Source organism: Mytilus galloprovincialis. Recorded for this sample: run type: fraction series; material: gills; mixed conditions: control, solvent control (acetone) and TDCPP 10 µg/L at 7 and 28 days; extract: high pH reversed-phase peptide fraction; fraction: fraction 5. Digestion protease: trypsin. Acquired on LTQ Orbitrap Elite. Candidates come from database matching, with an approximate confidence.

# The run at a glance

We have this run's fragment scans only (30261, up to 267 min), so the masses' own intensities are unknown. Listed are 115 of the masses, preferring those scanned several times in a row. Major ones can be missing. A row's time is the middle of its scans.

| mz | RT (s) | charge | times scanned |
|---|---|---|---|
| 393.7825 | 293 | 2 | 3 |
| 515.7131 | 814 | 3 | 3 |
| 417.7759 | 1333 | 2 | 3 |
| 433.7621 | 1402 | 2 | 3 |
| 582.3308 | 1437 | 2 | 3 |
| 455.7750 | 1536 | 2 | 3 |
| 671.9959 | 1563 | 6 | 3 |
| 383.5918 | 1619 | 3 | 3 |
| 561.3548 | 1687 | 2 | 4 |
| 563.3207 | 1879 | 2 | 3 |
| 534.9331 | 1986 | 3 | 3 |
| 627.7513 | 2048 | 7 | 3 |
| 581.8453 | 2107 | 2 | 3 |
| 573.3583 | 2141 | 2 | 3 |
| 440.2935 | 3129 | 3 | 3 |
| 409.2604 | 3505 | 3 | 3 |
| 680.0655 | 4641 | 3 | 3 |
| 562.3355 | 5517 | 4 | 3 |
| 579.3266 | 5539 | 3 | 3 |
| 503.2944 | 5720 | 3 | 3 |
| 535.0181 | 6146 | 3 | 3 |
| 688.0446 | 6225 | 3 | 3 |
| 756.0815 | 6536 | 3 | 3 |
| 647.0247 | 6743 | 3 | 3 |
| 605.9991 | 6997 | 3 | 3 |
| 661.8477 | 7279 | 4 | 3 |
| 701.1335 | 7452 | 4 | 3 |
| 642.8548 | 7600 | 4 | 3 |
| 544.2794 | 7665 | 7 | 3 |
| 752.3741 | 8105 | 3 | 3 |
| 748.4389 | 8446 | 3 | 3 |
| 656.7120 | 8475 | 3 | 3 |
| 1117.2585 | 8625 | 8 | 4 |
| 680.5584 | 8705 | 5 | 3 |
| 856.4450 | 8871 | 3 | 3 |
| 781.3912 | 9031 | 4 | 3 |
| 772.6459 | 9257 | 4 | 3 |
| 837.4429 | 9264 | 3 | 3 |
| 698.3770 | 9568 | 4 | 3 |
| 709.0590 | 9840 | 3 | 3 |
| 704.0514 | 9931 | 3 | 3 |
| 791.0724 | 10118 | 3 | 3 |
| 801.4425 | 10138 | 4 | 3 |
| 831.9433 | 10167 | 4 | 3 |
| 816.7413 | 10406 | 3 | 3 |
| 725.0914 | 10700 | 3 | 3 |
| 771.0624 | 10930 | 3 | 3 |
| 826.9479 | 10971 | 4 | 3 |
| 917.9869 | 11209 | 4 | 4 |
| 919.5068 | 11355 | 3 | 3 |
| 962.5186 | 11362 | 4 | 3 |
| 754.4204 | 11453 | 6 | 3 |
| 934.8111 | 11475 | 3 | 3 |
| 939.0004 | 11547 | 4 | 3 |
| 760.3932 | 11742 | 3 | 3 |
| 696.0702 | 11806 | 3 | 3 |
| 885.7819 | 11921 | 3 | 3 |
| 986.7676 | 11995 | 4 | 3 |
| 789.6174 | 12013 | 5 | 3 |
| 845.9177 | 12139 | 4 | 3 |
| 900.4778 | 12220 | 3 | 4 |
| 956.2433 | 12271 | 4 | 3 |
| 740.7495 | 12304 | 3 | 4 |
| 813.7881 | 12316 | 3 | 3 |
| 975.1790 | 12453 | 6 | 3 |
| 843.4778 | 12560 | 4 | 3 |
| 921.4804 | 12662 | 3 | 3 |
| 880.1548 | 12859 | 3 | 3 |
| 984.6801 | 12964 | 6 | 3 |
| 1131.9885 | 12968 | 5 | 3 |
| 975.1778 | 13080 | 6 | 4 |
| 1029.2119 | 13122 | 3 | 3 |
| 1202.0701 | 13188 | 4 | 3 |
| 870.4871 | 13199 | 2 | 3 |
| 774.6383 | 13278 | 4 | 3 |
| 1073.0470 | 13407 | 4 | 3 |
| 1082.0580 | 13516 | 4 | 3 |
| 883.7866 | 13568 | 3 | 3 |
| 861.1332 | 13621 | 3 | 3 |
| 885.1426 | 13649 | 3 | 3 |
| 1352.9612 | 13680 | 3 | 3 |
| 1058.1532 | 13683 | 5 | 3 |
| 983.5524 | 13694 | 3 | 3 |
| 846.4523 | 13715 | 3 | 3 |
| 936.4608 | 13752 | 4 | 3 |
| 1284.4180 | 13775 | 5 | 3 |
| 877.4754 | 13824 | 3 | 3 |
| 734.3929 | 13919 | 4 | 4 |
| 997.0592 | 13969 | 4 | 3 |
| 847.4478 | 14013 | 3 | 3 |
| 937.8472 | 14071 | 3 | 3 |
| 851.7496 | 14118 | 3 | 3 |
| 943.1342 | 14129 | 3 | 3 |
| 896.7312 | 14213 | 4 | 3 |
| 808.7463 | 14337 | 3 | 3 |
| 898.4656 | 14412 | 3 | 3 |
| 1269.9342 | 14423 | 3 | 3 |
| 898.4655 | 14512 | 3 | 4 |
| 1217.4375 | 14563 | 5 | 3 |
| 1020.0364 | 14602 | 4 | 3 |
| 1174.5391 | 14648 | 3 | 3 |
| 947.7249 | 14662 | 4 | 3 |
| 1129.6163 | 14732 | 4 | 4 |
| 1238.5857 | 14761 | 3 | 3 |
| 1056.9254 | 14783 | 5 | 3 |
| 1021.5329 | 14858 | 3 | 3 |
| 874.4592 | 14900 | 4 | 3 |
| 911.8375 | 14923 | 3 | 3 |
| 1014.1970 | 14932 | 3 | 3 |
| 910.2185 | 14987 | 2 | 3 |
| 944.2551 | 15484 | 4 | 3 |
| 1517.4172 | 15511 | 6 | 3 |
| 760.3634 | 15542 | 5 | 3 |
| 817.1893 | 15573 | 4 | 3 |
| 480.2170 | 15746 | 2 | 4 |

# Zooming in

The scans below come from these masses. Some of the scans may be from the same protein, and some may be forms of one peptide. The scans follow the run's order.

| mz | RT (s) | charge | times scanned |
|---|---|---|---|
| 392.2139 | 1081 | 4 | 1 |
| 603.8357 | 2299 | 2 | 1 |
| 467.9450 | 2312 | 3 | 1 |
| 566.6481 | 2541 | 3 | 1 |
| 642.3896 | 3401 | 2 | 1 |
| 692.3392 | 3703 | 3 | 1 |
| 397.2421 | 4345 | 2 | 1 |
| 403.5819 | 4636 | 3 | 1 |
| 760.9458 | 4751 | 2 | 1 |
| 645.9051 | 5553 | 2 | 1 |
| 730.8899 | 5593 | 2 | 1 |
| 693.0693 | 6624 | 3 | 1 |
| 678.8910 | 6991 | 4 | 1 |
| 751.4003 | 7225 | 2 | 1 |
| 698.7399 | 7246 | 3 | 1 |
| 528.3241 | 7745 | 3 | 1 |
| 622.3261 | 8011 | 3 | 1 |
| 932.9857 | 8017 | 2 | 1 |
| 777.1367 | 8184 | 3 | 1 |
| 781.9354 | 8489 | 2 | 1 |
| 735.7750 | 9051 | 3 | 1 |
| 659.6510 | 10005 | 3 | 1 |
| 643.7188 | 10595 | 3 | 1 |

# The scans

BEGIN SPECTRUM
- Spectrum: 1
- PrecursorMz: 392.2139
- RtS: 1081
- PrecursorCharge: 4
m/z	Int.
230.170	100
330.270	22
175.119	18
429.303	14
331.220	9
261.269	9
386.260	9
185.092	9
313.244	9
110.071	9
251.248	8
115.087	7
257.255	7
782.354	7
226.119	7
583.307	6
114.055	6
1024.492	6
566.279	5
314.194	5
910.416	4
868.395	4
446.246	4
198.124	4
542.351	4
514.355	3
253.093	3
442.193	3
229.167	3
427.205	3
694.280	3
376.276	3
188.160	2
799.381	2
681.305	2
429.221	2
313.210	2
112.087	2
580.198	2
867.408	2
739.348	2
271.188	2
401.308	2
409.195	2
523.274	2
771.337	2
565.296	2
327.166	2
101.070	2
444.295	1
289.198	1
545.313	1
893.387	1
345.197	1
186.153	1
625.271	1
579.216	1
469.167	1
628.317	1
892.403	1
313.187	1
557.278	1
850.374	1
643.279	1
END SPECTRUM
Ion assignments: imm(Q) = 101.070, imm(H) = 110.071, imm(R-NH3) = 112.087, b1 = 114.055, y1 = 175.119, b2 = 185.092, cleaved tag = 230.170, y2-H2O = 313.210, y2-NH3 = 314.194, int(PQT) = 327.166, y2 = 331.220, int(HDR) = 409.195, y3-NH3 = 429.221, int(PQTD) = 442.193, y3 = 446.246, int(TDHD) = 469.167, a3 = 514.355, b3 = 542.351, y4-H2O = 565.296, y4-NH3 = 566.279, y4 = 583.307, y5-NH3 = 681.305, int(PQTDHD) = 694.280, y6-NH3 = 782.354, y6 = 799.381, y7-NH3 = 910.416, y8 = 1024.492
Call: [+42.0106]-AAK[+229.1629]PQTDHDRR [0.99]
Source protein: Alpha-1,4 glucan phosphorylase (MGAL_10B047227, A0A8B6CW94)

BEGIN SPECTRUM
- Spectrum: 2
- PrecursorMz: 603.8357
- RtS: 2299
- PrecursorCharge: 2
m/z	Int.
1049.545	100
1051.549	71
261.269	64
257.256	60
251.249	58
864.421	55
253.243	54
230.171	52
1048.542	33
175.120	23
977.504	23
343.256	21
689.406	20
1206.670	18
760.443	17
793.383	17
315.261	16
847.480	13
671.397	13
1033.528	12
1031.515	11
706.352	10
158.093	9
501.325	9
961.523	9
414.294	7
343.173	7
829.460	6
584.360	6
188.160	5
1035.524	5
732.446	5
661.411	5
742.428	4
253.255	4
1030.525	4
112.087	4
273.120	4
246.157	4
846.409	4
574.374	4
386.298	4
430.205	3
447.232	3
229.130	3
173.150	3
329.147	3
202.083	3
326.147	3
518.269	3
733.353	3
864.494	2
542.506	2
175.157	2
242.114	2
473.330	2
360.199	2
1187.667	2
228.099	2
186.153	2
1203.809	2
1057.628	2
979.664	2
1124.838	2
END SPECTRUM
Ion assignments: imm(R-NH3) = 112.087, y1-NH3 = 158.093, y1 = 175.120, y2-NH3 = 229.130, cleaved tag = 230.171, y2 = 246.157, int(ASN) = 273.120, a1 = 315.261, y3-NH3 = 343.173, b1 = 343.256, y3 = 360.199, a2 = 386.298, b2 = 414.294, y4-NH3 = 430.205, y4 = 447.232, a3 = 473.330, b3 = 501.325, y5 = 518.269, b4-H2O = 584.360, a5 = 661.411, b5-H2O = 671.397, b5 = 689.406, y7 = 706.352, a6 = 732.446, b6-H2O = 742.428, b6 = 760.443, y8 = 793.383, b7-H2O = 829.460, y9-H2O = 846.409, b7 = 847.480, y9 = 864.421, b8 = 961.523, precursor = 1206.670
Call: [+229.1629]-LASTSASNAR [0.99]
Source protein: Drebrin-like protein (MGAL_10B017490, A0A8B6H197)

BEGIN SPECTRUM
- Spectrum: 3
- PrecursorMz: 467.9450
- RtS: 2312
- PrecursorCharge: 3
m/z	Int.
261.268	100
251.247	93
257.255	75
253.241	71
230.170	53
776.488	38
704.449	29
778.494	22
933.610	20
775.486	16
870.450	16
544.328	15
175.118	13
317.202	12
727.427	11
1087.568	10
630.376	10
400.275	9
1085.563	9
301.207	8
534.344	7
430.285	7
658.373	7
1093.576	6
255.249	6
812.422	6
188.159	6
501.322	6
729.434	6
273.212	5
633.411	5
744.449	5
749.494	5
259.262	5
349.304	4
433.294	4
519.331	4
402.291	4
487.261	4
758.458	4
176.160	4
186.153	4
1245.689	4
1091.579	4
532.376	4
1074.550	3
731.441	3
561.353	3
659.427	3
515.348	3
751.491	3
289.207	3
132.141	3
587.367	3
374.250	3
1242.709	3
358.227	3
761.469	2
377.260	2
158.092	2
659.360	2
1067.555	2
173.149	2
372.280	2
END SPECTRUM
Ion assignments: y1-NH3 = 158.092, y1 = 175.118, cleaved tag = 230.170, a1 = 289.207, b1 = 317.202, a2 = 402.291, b2 = 430.285, y2-NH3 = 515.348, y2 = 532.376, b3 = 544.328, y3-NH3 = 630.376, b4 = 658.373, y4-NH3 = 727.427, y4 = 744.449, b6 = 870.450
Call: [+229.1629]-SINNPDK[+229.1629]R [0.90]
Source protein: ATP-citrate synthase (MGAL_10B008351, A0A8B6DV70)

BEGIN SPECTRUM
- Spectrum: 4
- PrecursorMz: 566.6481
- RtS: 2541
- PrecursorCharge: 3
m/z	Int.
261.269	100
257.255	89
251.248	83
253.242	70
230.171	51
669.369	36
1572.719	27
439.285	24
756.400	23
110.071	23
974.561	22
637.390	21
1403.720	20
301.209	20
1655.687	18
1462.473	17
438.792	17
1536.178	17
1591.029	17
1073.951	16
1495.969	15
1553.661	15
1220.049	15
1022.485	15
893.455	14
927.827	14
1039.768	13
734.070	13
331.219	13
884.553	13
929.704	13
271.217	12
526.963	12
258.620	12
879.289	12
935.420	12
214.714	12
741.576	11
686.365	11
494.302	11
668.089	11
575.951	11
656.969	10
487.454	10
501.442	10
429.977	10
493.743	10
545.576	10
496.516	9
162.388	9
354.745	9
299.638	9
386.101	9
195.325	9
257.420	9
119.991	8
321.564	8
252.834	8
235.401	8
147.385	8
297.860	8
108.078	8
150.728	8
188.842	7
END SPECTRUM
Ion assignments: imm(H) = 110.071, cleaved tag = 230.171, b1 = 301.209, b5 = 637.390, y6 = 669.369, y7 = 756.400, y8 = 893.455
Call: [+229.1629]-APPAAPAHSPATQPR [0.70]; another sequence or form [0.30]
Source protein: Uncharacterized protein (MGAL_10B003321, A0A8B6EQ58), if the peptide is right

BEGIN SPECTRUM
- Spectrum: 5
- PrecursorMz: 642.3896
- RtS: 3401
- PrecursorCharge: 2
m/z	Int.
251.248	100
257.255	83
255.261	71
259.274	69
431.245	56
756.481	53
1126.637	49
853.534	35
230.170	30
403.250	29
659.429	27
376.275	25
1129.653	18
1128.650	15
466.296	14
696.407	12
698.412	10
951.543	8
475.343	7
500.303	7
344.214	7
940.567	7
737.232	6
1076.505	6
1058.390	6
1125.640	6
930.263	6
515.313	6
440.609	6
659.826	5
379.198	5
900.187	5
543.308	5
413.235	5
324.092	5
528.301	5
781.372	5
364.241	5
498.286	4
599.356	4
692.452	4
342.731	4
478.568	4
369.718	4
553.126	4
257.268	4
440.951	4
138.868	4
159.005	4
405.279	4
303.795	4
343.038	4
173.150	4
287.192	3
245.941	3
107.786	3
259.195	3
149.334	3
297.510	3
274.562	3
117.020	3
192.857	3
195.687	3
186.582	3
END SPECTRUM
Ion assignments: cleaved tag = 230.170, a1 = 259.195, b1 = 287.192, b2 = 344.214, y1 = 376.275, int(SPPP) = 379.198, a3 = 403.250, b3-H2O = 413.235, b3 = 431.245, y2 = 475.343, a4 = 500.303, b4 = 528.301, y4 = 659.429, y5 = 756.481, y6 = 853.534, y7 = 940.567
Call: [+229.1629]-GGSPPPSVK[+229.1629] [0.99]
Source protein: Ig-like domain-containing protein (MGAL_10B075943, A0A8B6EV46)

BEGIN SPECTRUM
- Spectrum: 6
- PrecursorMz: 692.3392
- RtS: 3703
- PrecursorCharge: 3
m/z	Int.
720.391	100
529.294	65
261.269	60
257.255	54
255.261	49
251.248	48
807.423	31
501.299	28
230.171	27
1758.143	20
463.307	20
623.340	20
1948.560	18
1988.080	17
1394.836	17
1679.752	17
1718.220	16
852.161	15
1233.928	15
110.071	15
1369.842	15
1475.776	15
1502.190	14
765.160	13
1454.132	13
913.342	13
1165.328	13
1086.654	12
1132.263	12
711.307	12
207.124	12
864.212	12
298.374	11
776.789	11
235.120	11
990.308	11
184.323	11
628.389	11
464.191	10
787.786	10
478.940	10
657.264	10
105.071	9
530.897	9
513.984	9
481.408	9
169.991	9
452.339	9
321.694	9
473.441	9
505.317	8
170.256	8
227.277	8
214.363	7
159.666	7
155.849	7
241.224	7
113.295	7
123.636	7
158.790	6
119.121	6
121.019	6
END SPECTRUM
Ion assignments: imm(H) = 110.071, cleaved tag = 230.171, y2 = 463.307, int(PHND) = 464.191, a3 = 501.299, b3 = 529.294, y3 = 623.340, y4 = 720.391, y5 = 807.423
Call: [+229.1629]-GNQPHNDEFSPC[+57.0215]SK[+229.1629] [0.90]
Source protein: ADAM10 endopeptidase (MGAL_10B037494, A0A8B6G2M1)

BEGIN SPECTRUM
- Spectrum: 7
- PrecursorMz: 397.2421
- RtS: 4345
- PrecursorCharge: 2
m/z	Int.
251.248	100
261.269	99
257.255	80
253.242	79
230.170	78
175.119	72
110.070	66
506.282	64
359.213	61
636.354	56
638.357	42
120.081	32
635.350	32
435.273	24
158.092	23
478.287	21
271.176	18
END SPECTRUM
Ion assignments: none
Call: no reliable match

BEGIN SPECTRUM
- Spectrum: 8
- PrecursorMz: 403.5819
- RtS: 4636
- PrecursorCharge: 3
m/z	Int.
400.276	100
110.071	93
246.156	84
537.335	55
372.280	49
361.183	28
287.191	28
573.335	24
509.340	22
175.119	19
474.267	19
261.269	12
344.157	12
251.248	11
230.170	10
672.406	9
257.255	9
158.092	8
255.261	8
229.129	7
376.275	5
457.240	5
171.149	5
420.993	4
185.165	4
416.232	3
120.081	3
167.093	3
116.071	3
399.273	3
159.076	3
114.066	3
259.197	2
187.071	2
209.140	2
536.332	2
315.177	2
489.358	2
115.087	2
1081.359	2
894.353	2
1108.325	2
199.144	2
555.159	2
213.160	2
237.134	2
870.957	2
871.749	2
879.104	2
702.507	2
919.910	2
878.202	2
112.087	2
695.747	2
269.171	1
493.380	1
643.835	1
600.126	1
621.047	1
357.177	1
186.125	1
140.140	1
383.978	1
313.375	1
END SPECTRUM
Ion assignments: imm(H) = 110.071, imm(R-NH3) = 112.087, y1-NH3 = 158.092, int(N[+0.9840]A-CO) = 159.076, int(VV-CO) = 171.149, y1 = 175.119, int(VI-CO) = 185.165, int(N[+0.9840]A) = 187.071, int(VV) = 199.144, int(HV-CO) = 209.140, int(VI) = 213.160, y2-NH3 = 229.129, cleaved tag = 230.170, int(HV) = 237.134, y2 = 246.156, a1 = 259.197, b3++ = 269.171, b1 = 287.191, y3-NH3 = 344.157, y3 = 361.183, a2 = 372.280, b2 = 400.276, y4-NH3 = 457.240, y4 = 474.267, a3 = 509.340, b3 = 537.335, y5 = 573.335, y6 = 672.406
Call: [+229.1629]-GIHVVIN[+0.9840]AR [0.99]
Source protein: Drebrin-like protein (MGAL_10B017490, A0A8B6H197)

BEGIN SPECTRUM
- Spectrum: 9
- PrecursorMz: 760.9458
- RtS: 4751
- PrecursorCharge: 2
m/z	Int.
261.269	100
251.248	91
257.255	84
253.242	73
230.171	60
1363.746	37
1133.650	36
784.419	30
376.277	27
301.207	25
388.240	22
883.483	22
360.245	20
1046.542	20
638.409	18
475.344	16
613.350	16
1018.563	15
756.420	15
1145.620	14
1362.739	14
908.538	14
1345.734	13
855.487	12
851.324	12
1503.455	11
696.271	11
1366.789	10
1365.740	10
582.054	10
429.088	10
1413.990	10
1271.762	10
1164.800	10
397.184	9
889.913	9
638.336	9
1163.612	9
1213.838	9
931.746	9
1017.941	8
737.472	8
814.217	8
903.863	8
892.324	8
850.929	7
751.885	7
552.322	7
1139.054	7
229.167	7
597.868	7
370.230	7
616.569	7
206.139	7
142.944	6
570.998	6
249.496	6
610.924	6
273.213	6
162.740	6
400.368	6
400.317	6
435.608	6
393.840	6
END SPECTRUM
Ion assignments: cleaved tag = 230.171, a1 = 273.213, b1 = 301.207, a2 = 360.245, b2-H2O = 370.230, y1 = 376.277, b2 = 388.240, int(PQGN) = 397.184, y2 = 475.344, b4 = 613.350, y3 = 638.409, y4 = 737.472, a6 = 756.420, b6 = 784.419, a7 = 855.487, b7 = 883.483, y6 = 908.538, b8 = 1046.542, y8 = 1133.650, b9 = 1145.620
Call: [+229.1629]-ASPQGNVYVK[+229.1629] [0.99]
Source protein: RNA-binding protein 39 (MGAL_10B015729, A0A8B6GHX5)

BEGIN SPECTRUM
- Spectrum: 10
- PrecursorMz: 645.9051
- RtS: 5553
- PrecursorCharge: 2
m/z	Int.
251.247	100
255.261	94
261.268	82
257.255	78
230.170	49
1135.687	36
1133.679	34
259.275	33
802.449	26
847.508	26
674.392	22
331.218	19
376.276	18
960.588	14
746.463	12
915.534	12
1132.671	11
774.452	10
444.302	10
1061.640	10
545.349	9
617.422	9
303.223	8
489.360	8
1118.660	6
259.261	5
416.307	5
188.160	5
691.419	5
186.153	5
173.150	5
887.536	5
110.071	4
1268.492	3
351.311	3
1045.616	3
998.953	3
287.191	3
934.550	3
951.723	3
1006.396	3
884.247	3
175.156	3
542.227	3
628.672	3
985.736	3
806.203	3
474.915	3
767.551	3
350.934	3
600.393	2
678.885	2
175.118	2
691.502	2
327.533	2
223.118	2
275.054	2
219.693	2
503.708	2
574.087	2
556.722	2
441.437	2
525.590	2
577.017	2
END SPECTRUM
Ion assignments: cleaved tag = 230.170, a1 = 303.223, b1 = 331.218, y1 = 376.276, a2 = 416.307, b2 = 444.302, y2 = 489.360, b3 = 545.349, y3-NH3 = 600.393, y3 = 617.422, b4 = 674.392, y4 = 746.463, a5 = 774.452, b5 = 802.449, y5 = 847.508, a6 = 887.536, b6 = 915.534, y6 = 960.588
Call: [+229.1629]-TITEQLK[+229.1629] [0.98]
Source protein: Thioredoxin domain-containing protein 3 (MGAL_10B021546, A0A8B6BDL3)

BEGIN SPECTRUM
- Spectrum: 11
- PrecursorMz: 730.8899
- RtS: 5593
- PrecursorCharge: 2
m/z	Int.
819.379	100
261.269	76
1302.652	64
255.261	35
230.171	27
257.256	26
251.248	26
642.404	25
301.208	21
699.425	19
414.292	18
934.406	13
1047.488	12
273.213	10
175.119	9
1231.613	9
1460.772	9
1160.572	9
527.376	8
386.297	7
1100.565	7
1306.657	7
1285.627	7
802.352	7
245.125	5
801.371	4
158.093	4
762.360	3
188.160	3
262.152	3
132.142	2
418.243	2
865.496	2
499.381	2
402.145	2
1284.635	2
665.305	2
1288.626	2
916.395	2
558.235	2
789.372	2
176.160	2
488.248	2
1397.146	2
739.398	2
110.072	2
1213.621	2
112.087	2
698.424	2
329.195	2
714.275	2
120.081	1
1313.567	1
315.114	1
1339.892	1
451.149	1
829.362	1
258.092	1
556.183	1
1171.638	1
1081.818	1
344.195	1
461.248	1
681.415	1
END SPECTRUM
Ion assignments: imm(R-NH3) = 112.087, y1-NH3 = 158.093, y1 = 175.119, cleaved tag = 230.171, y2-NH3 = 245.125, int(PC[+57.0215]) = 258.092, y2 = 262.152, a1 = 273.213, b1 = 301.208, int(GPC[+57.0215]) = 315.114, y3-NH3 = 344.195, a2 = 386.297, int(GPC[+57.0215]S) = 402.145, b2 = 414.292, y4 = 418.243, y5-NH3 = 488.248, a3 = 499.381, b3 = 527.376, b4 = 642.404, y6 = 665.305, b5-H2O = 681.415, b5 = 699.425, y7 = 762.360, y8-H2O = 801.371, y8-NH3 = 802.352, y8 = 819.379, y9-H2O = 916.395, y9 = 934.406, y10 = 1047.488, b9 = 1100.565, y11 = 1160.572, precursor = 1460.772
Call: [+229.1629]-ALIDGPC[+57.0215]SGVSR [0.75]; another sequence or form [0.25]

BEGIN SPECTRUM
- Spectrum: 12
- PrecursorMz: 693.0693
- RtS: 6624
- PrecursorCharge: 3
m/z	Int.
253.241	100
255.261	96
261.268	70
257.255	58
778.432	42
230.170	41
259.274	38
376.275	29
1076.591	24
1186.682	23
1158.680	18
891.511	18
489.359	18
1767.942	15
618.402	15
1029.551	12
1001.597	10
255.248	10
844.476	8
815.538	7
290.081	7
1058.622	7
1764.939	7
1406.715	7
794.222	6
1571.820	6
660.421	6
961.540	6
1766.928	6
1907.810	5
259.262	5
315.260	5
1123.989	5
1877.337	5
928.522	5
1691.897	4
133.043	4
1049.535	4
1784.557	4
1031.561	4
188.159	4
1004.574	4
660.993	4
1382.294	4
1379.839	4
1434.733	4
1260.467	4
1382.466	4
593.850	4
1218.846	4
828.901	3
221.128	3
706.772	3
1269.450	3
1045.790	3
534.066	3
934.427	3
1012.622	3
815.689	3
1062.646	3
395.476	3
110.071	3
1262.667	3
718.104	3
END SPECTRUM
Ion assignments: imm(C(cam)) = 133.043, cleaved tag = 230.170, a1 = 315.260, y1 = 376.275, y2 = 489.359, b7++ = 593.850, y3 = 618.402, y4 = 778.432, b3 = 815.538, y5 = 891.511, b5 = 1001.597, b6 = 1058.622, y7 = 1076.591, a7 = 1158.680, b7 = 1186.682, y9 = 1262.667, b10-NH3 = 1571.820
Call: [+229.1629]-LK[+229.1629]DADGQIC[+57.0215]ELK[+229.1629] [0.99]
Source protein: Mesencephalic astrocyte-derived neurotrophic factor homolog (MGAL_10B080209, A0A8B6DAP3)

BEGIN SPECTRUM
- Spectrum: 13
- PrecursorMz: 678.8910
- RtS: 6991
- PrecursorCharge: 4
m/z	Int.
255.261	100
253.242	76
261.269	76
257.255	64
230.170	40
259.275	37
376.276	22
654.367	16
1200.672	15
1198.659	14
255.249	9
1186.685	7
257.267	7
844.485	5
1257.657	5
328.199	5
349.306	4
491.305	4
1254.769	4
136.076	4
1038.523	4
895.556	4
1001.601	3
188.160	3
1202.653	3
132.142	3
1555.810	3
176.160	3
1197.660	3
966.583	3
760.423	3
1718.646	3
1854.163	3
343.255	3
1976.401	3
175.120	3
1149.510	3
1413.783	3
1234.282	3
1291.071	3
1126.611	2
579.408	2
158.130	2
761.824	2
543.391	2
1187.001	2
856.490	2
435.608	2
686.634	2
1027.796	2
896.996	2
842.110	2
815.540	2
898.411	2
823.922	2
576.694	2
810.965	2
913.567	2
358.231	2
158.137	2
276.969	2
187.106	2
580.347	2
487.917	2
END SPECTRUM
Against scan 12, the neutral mass is about 635.35 Da heavier. The peaks in common include that scan's b3, b5, b7 and y1. Shifted by that mass: scan 12's y4 to 1413.783 (y7 here).
Ion assignments: imm(Y) = 136.076, cleaved tag = 230.170, b1 = 343.255, y1 = 376.276, y2 = 491.305, y3 = 654.367, b3 = 815.540, b5 = 1001.601, b7 = 1186.685, y7 = 1413.783
Call: [+229.1629]-LK[+229.1629]DADGQIC[+57.0215]ELK[+229.1629]YDK[+229.1629] [0.90]
Source protein: Mesencephalic astrocyte-derived neurotrophic factor homolog (MGAL_10B080209, A0A8B6DAP3)

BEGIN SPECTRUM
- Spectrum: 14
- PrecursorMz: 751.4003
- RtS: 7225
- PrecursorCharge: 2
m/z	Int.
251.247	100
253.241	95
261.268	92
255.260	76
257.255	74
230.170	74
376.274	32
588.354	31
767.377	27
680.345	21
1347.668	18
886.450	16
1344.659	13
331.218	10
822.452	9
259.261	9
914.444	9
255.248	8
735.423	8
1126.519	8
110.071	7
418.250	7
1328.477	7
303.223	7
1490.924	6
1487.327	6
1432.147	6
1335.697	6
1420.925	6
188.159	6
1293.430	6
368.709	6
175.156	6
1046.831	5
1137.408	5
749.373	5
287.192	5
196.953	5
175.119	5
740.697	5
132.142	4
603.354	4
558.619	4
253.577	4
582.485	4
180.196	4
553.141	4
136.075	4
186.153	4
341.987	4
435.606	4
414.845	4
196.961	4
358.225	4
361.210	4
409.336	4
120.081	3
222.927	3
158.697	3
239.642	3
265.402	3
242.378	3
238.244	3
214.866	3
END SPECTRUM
Ion assignments: imm(F) = 120.081, cleaved tag = 230.170, a1 = 303.223, b1 = 331.218, y1 = 376.274, b2 = 418.250, y3 = 588.354, b4 = 680.345, y4 = 735.423, b5-H2O = 749.373, b5 = 767.377, y5 = 822.452, a6 = 886.450, b6 = 914.444, b8 = 1126.519
Call: [+229.1629]-TSFDSFPDK[+229.1629] [0.99]
Source protein: Alpha-1,4 glucan phosphorylase (MGAL_10B047227, A0A8B6CW94)

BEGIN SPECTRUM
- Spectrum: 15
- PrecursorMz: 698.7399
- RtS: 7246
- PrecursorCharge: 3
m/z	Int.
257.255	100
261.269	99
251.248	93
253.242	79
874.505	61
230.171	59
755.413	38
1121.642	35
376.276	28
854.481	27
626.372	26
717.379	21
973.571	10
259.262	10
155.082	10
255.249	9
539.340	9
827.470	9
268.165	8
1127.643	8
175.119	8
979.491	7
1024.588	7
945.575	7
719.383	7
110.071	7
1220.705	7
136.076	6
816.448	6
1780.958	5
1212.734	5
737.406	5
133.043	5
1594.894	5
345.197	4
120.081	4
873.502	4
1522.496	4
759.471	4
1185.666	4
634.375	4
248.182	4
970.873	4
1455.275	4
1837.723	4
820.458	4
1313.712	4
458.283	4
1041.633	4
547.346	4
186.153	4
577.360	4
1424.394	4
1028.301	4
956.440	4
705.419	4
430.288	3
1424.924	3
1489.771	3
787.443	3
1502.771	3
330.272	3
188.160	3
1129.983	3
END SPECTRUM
Ion assignments: imm(Y) = 136.076, cleaved tag = 230.171, int(PGL) = 268.165, y1 = 376.276, y2 = 539.340, y3 = 626.372, y11-NH3++ = 717.379, y4-H2O = 737.406, y4 = 755.413, b3 = 759.471, y5 = 854.481, b4 = 874.505, a5 = 945.575, b5 = 973.571, y7 = 1024.588, y8 = 1121.642, b7 = 1127.643, y9 = 1220.705
Call: [+229.1629]-GK[+229.1629]DDVPGLVESYK[+229.1629] [0.99]
Source protein: S-(Hydroxymethyl)glutathione dehydrogenase / alcohol dehydrogenase (MGAL_10B088036, A0A8B6D7G1)

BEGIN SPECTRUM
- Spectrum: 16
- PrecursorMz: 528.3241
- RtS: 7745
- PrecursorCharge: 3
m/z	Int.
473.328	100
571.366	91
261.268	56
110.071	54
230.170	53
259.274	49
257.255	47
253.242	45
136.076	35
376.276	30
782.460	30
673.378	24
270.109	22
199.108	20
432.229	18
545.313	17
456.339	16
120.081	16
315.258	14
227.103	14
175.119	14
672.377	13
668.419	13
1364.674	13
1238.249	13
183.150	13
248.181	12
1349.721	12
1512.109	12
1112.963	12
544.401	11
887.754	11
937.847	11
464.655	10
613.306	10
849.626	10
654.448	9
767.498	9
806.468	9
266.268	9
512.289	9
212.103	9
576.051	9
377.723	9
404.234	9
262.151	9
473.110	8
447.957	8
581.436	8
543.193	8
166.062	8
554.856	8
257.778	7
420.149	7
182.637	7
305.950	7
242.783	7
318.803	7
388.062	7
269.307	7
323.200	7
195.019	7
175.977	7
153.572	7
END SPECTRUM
Ion assignments: cleaved tag = 230.170, a1 = 315.258, y1 = 376.276, b2 = 456.339, y2 = 473.328, b3 = 571.366, b4 = 668.419, b5 = 782.460
Call: [+229.1629]-ILDPNTNLPK[+229.1629] [0.99]
Source protein: Drebrin-like protein (MGAL_10B017490, A0A8B6H197)

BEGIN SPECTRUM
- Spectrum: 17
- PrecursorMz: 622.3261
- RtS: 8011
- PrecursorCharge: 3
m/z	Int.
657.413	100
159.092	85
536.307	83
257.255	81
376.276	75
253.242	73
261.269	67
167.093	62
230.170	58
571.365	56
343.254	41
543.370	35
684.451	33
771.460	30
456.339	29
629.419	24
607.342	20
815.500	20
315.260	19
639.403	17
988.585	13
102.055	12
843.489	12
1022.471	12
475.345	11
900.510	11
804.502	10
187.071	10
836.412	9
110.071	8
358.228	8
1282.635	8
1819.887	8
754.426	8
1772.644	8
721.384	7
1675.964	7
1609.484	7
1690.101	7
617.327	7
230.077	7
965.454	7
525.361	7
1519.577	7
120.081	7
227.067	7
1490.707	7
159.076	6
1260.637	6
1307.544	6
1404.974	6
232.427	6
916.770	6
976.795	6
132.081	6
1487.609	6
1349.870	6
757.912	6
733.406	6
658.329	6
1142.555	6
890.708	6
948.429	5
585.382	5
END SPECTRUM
Ion assignments: imm(E) = 102.055, int(GE-CO) = 159.076, imm(W) = 159.092, int(GE) = 187.071, int(DN) = 230.077, cleaved tag = 230.170, a1 = 315.260, b1 = 343.254, y1 = 376.276, b2 = 456.339, b3-H2O = 525.361, y2 = 536.307, b3 = 543.370, y3 = 607.342, a4 = 629.419, b4-H2O = 639.403, b4 = 657.413, y4 = 721.384, a5 = 815.500, y5 = 836.412, b5 = 843.489, b6 = 900.510, y6-NH3 = 948.429, y6 = 965.454, y7 = 1022.471
Call: [+229.1629]-ILSNWGEDNAC[+57.0215]K[+229.1629] [0.99]
Source protein: Mesencephalic astrocyte-derived neurotrophic factor homolog (MGAL_10B080209, A0A8B6DAP3)

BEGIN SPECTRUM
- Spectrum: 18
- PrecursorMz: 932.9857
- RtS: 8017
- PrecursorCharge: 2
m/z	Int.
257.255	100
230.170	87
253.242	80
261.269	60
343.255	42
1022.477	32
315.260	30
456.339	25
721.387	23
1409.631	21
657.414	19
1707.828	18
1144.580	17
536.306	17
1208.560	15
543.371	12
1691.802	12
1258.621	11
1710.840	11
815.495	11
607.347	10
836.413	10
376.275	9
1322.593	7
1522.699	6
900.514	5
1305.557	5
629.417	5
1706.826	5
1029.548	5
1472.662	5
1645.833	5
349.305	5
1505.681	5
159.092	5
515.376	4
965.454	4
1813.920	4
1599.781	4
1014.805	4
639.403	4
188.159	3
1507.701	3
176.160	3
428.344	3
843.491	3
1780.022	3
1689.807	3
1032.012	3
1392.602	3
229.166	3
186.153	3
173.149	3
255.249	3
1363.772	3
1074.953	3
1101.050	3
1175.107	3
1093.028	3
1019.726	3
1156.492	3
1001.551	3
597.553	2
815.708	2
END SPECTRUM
The same neutral mass as scan 17, at another charge and at about the same time. Shared peaks include scan 17's b6, y1, y2, y3, y4, y5, y6 and y7.
Ion assignments: imm(W) = 159.092, cleaved tag = 230.170, a1 = 315.260, b1 = 343.255, y1 = 376.275, a2 = 428.344, b2 = 456.339, a3 = 515.376, y2 = 536.306, b3 = 543.371, y3 = 607.347, a4 = 629.417, b4-H2O = 639.403, b4 = 657.414, y4 = 721.387, a5 = 815.495, y5 = 836.413, b5 = 843.491, b6 = 900.514, y6 = 965.454, y7 = 1022.477, b7 = 1029.548, b8 = 1144.580, y8 = 1208.560, b9 = 1258.621, y9-NH3 = 1305.557, y9 = 1322.593, y10-NH3 = 1392.602, y10 = 1409.631, b11-NH3 = 1472.662, y11-NH3 = 1505.681, y11 = 1522.699
Call: [+229.1629]-ILSNWGEDNAC[+57.0215]K[+229.1629] [0.99]
Source protein: Mesencephalic astrocyte-derived neurotrophic factor homolog (MGAL_10B080209, A0A8B6DAP3)

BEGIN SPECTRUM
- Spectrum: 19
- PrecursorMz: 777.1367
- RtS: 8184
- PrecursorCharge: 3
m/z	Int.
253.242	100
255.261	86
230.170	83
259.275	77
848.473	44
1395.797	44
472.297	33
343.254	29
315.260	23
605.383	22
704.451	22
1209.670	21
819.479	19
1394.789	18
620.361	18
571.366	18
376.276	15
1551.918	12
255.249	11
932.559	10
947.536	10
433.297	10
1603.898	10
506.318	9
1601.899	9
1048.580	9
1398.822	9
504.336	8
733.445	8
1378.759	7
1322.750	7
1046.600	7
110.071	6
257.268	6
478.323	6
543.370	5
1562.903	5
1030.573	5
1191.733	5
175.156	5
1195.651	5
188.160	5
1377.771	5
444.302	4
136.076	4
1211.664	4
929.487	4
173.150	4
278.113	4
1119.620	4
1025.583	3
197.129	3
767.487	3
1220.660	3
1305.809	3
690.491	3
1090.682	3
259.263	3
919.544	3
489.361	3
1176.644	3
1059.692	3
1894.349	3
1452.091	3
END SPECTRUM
Ion assignments: cleaved tag = 230.170, a1 = 315.260, b1 = 343.254, y1 = 376.276, a2 = 444.302, b2 = 472.297, y2 = 489.361, a3 = 543.370, b3 = 571.366, b5 = 767.487, b8 = 1025.583, y5 = 1090.682, y6 = 1191.733, y10 = 1562.903
Call: [+229.1629]-LEVPVGSNLTEDK[+229.1629]IK[+229.1629] [0.99]
Source protein: ATP-citrate synthase (MGAL_10B008351, A0A8B6DV70)

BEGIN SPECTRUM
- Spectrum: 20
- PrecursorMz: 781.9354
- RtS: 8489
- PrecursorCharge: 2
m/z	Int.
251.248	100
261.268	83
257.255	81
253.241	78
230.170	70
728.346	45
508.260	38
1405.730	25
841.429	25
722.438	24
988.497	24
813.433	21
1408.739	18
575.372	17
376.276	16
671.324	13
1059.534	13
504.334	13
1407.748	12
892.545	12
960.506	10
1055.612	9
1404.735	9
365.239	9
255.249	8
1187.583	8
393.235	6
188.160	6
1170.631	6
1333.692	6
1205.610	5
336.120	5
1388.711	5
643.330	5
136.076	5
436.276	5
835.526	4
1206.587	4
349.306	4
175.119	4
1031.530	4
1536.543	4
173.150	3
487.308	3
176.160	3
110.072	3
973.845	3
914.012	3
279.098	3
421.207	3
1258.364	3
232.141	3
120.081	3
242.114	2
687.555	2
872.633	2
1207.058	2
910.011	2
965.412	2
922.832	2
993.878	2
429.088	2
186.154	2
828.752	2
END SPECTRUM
Ion assignments: imm(F) = 120.081, imm(Y) = 136.076, cleaved tag = 230.170, int(DYG) = 336.120, a1 = 365.239, y1 = 376.276, b1 = 393.235, y2-NH3 = 487.308, y2 = 504.334, b2 = 508.260, y3 = 575.372, a3 = 643.330, b3 = 671.324, y4 = 722.438, b4 = 728.346, a5 = 813.433, y5 = 835.526, b5 = 841.429, y6 = 892.545, a6 = 960.506, b6 = 988.497, y7 = 1055.612, b7 = 1059.534, y8 = 1170.631, b8 = 1187.583
Call: [+229.1629]-YDYGIFAQK[+229.1629] [0.99]
Source protein: Alpha-1,4 glucan phosphorylase (MGAL_10B047227, A0A8B6CW94)

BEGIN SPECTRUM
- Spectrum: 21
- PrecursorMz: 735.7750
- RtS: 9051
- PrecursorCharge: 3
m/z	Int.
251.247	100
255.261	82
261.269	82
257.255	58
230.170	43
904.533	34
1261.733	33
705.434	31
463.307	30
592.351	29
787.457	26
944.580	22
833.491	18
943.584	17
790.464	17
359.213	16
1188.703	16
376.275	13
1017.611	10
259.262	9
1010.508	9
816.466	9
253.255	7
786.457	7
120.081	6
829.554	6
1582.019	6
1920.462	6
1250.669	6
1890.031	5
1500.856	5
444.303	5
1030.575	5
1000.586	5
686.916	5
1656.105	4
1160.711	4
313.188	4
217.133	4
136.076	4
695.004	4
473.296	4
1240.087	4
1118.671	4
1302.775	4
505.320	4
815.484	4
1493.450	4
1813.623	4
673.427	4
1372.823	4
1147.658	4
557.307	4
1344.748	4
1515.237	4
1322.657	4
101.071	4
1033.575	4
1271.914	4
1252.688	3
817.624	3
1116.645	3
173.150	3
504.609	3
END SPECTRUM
Ion assignments: imm(Q) = 101.071, imm(F) = 120.081, cleaved tag = 230.170, int(IAQ) = 313.188, b1 = 359.213, y1 = 376.275, a2 = 444.303, y2 = 463.307, int(PFIAQ) = 557.307, y3 = 592.351, b8++ = 686.916, y4 = 705.434, y5-H2O = 815.484, y5-NH3 = 816.466, b3 = 829.554, y5 = 833.491, y6 = 904.533, b4 = 944.580, y7-NH3 = 1000.586, y7 = 1017.611, y8-NH3 = 1147.658, a6 = 1160.711, b6 = 1188.703, y9 = 1261.733, b8 = 1372.823
Call: [+229.1629]-EIK[+229.1629]DPFIAQLESK[+229.1629] [0.99]
Source protein: Thioredoxin domain-containing protein 3 (MGAL_10B021546, A0A8B6BDL3)

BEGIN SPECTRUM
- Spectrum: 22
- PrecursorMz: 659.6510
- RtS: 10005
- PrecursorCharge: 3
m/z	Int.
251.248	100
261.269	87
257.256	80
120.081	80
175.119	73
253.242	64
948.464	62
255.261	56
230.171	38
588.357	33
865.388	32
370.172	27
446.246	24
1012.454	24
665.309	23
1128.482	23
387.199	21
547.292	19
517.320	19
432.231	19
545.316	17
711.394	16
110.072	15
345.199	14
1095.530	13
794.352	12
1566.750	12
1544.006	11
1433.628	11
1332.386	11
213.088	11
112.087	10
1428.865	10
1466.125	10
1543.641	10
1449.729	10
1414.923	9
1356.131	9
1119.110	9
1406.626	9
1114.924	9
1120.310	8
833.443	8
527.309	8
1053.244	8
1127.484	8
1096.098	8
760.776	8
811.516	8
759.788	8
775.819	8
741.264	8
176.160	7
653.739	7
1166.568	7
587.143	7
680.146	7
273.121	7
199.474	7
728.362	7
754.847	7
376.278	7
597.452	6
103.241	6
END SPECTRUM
Ion assignments: imm(R-NH3) = 112.087, imm(F) = 120.081, y1 = 175.119, cleaved tag = 230.171, y2-NH3 = 273.121, y3-NH3 = 370.172, y3 = 387.199, b2 = 446.246, b3 = 547.292, y5 = 665.309, y6 = 794.352, b5-NH3 = 833.443, y7 = 865.388, b6-NH3 = 948.464, y8 = 1012.454, b7-NH3 = 1095.530, y9 = 1127.484, b8-NH3 = 1166.568
Call: [+229.1629]-TDTFRDFAEMFPDR [0.98]
Source protein: Alpha-1,4 glucan phosphorylase (MGAL_10B047227, A0A8B6CW94)

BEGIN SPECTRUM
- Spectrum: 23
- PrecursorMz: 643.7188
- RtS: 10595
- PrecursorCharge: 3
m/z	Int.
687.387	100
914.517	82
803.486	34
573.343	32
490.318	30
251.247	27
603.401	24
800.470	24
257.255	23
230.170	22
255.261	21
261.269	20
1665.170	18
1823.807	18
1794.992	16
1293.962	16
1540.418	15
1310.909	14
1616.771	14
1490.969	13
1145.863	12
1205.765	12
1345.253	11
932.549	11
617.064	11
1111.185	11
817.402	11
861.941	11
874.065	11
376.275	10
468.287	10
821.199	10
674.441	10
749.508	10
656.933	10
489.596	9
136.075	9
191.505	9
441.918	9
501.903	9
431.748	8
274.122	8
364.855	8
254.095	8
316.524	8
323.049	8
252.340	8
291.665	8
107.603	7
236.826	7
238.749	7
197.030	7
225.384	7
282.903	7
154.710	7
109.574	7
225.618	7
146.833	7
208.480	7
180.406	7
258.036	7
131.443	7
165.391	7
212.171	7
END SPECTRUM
Ion assignments: cleaved tag = 230.170, y1 = 376.275, y2 = 490.318, b3 = 573.343, y3 = 603.401, y4 = 674.441, b4 = 687.387, b5 = 800.470, y5 = 803.486, b6 = 914.517
Call: [+229.1629]-ETLNINIVEALNK[+229.1629] [0.99]
Source protein: Band 7 domain-containing protein (MGAL_10B036319, A0A8B6CE87)

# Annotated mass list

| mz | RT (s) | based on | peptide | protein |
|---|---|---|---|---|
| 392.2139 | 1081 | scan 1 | [+42.0106]-AAK[+229.1629]PQTDHDRR | Alpha-1,4 glucan phosphorylase (A0A8B6CW94) |
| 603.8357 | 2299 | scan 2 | [+229.1629]-LASTSASNAR | Drebrin-like protein (A0A8B6H197) |
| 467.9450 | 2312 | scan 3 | [+229.1629]-SINNPDK[+229.1629]R | ATP-citrate synthase (A0A8B6DV70) |
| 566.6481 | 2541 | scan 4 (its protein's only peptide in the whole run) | [+229.1629]-APPAAPAHSPATQPR (uncertain) | Uncharacterized protein (A0A8B6EQ58), if the peptide is right (rests on one peptide) |
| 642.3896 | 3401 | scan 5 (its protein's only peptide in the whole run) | [+229.1629]-GGSPPPSVK[+229.1629] | Ig-like domain-containing protein (A0A8B6EV46) (rests on one peptide) |
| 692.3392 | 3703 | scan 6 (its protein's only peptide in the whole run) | [+229.1629]-GNQPHNDEFSPC[+57.0215]SK[+229.1629] | ADAM10 endopeptidase (A0A8B6G2M1) (rests on one peptide) |
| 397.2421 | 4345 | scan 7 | unlabelled | - |
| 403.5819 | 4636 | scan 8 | [+229.1629]-GIHVVIN[+0.9840]AR | Drebrin-like protein (A0A8B6H197) |
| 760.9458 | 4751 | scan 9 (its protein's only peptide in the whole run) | [+229.1629]-ASPQGNVYVK[+229.1629] | RNA-binding protein 39 (A0A8B6GHX5) (rests on one peptide) |
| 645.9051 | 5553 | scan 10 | [+229.1629]-TITEQLK[+229.1629] | Thioredoxin domain-containing protein 3 (A0A8B6BDL3) |
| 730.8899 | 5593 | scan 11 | [+229.1629]-ALIDGPC[+57.0215]SGVSR (uncertain) | - |
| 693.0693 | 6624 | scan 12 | [+229.1629]-LK[+229.1629]DADGQIC[+57.0215]ELK[+229.1629] | Mesencephalic astrocyte-derived neurotrophic factor homolog (A0A8B6DAP3) |
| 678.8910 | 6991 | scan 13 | [+229.1629]-LK[+229.1629]DADGQIC[+57.0215]ELK[+229.1629]YDK[+229.1629] | Mesencephalic astrocyte-derived neurotrophic factor homolog (A0A8B6DAP3) |
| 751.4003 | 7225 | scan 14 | [+229.1629]-TSFDSFPDK[+229.1629] | Alpha-1,4 glucan phosphorylase (A0A8B6CW94) |
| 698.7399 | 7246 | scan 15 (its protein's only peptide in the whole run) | [+229.1629]-GK[+229.1629]DDVPGLVESYK[+229.1629] | S-(Hydroxymethyl)glutathione dehydrogenase / alcohol dehydrogenase (A0A8B6D7G1) (rests on one peptide) |
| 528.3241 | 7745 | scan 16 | [+229.1629]-ILDPNTNLPK[+229.1629] | Drebrin-like protein (A0A8B6H197) |
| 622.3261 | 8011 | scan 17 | [+229.1629]-ILSNWGEDNAC[+57.0215]K[+229.1629] | Mesencephalic astrocyte-derived neurotrophic factor homolog (A0A8B6DAP3) |
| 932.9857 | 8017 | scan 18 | [+229.1629]-ILSNWGEDNAC[+57.0215]K[+229.1629] | Mesencephalic astrocyte-derived neurotrophic factor homolog (A0A8B6DAP3) |
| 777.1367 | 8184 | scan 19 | [+229.1629]-LEVPVGSNLTEDK[+229.1629]IK[+229.1629] | ATP-citrate synthase (A0A8B6DV70) |
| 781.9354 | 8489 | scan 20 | [+229.1629]-YDYGIFAQK[+229.1629] | Alpha-1,4 glucan phosphorylase (A0A8B6CW94) |
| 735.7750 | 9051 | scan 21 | [+229.1629]-EIK[+229.1629]DPFIAQLESK[+229.1629] | Thioredoxin domain-containing protein 3 (A0A8B6BDL3) |
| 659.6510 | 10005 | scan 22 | [+229.1629]-TDTFRDFAEMFPDR | Alpha-1,4 glucan phosphorylase (A0A8B6CW94) |
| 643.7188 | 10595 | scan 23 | [+229.1629]-ETLNINIVEALNK[+229.1629] | Band 7 domain-containing protein (A0A8B6CE87) |

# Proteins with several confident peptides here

- Scans 1, 14, 20 and 22: 4 peptides of Alpha-1,4 glucan phosphorylase (MGAL_10B047227, A0A8B6CW94). These scans cover residues 2-12, 163-171, 326-334 and 467-480 of its 855 residues.
- Scans 2, 8 and 16: 3 peptides of Drebrin-like protein (MGAL_10B017490, A0A8B6H197). These scans cover residues 69-78, 110-118 and 284-293 of its 547 residues.
- Scans 3 and 19: 2 peptides of ATP-citrate synthase (MGAL_10B008351, A0A8B6DV70). These scans cover residues 148-162 and 965-972 of its 1095 residues.
- Scans 10 and 21: 2 peptides of Thioredoxin domain-containing protein 3 (MGAL_10B021546, A0A8B6BDL3). These scans cover residues 138-144 and 158-170 of its 212 residues.
- Scans 12, 13, 17 and 18: 3 peptides of Mesencephalic astrocyte-derived neurotrophic factor homolog (MGAL_10B080209, A0A8B6DAP3). These scans cover residues 107-121 and 141-152 of its 183 residues.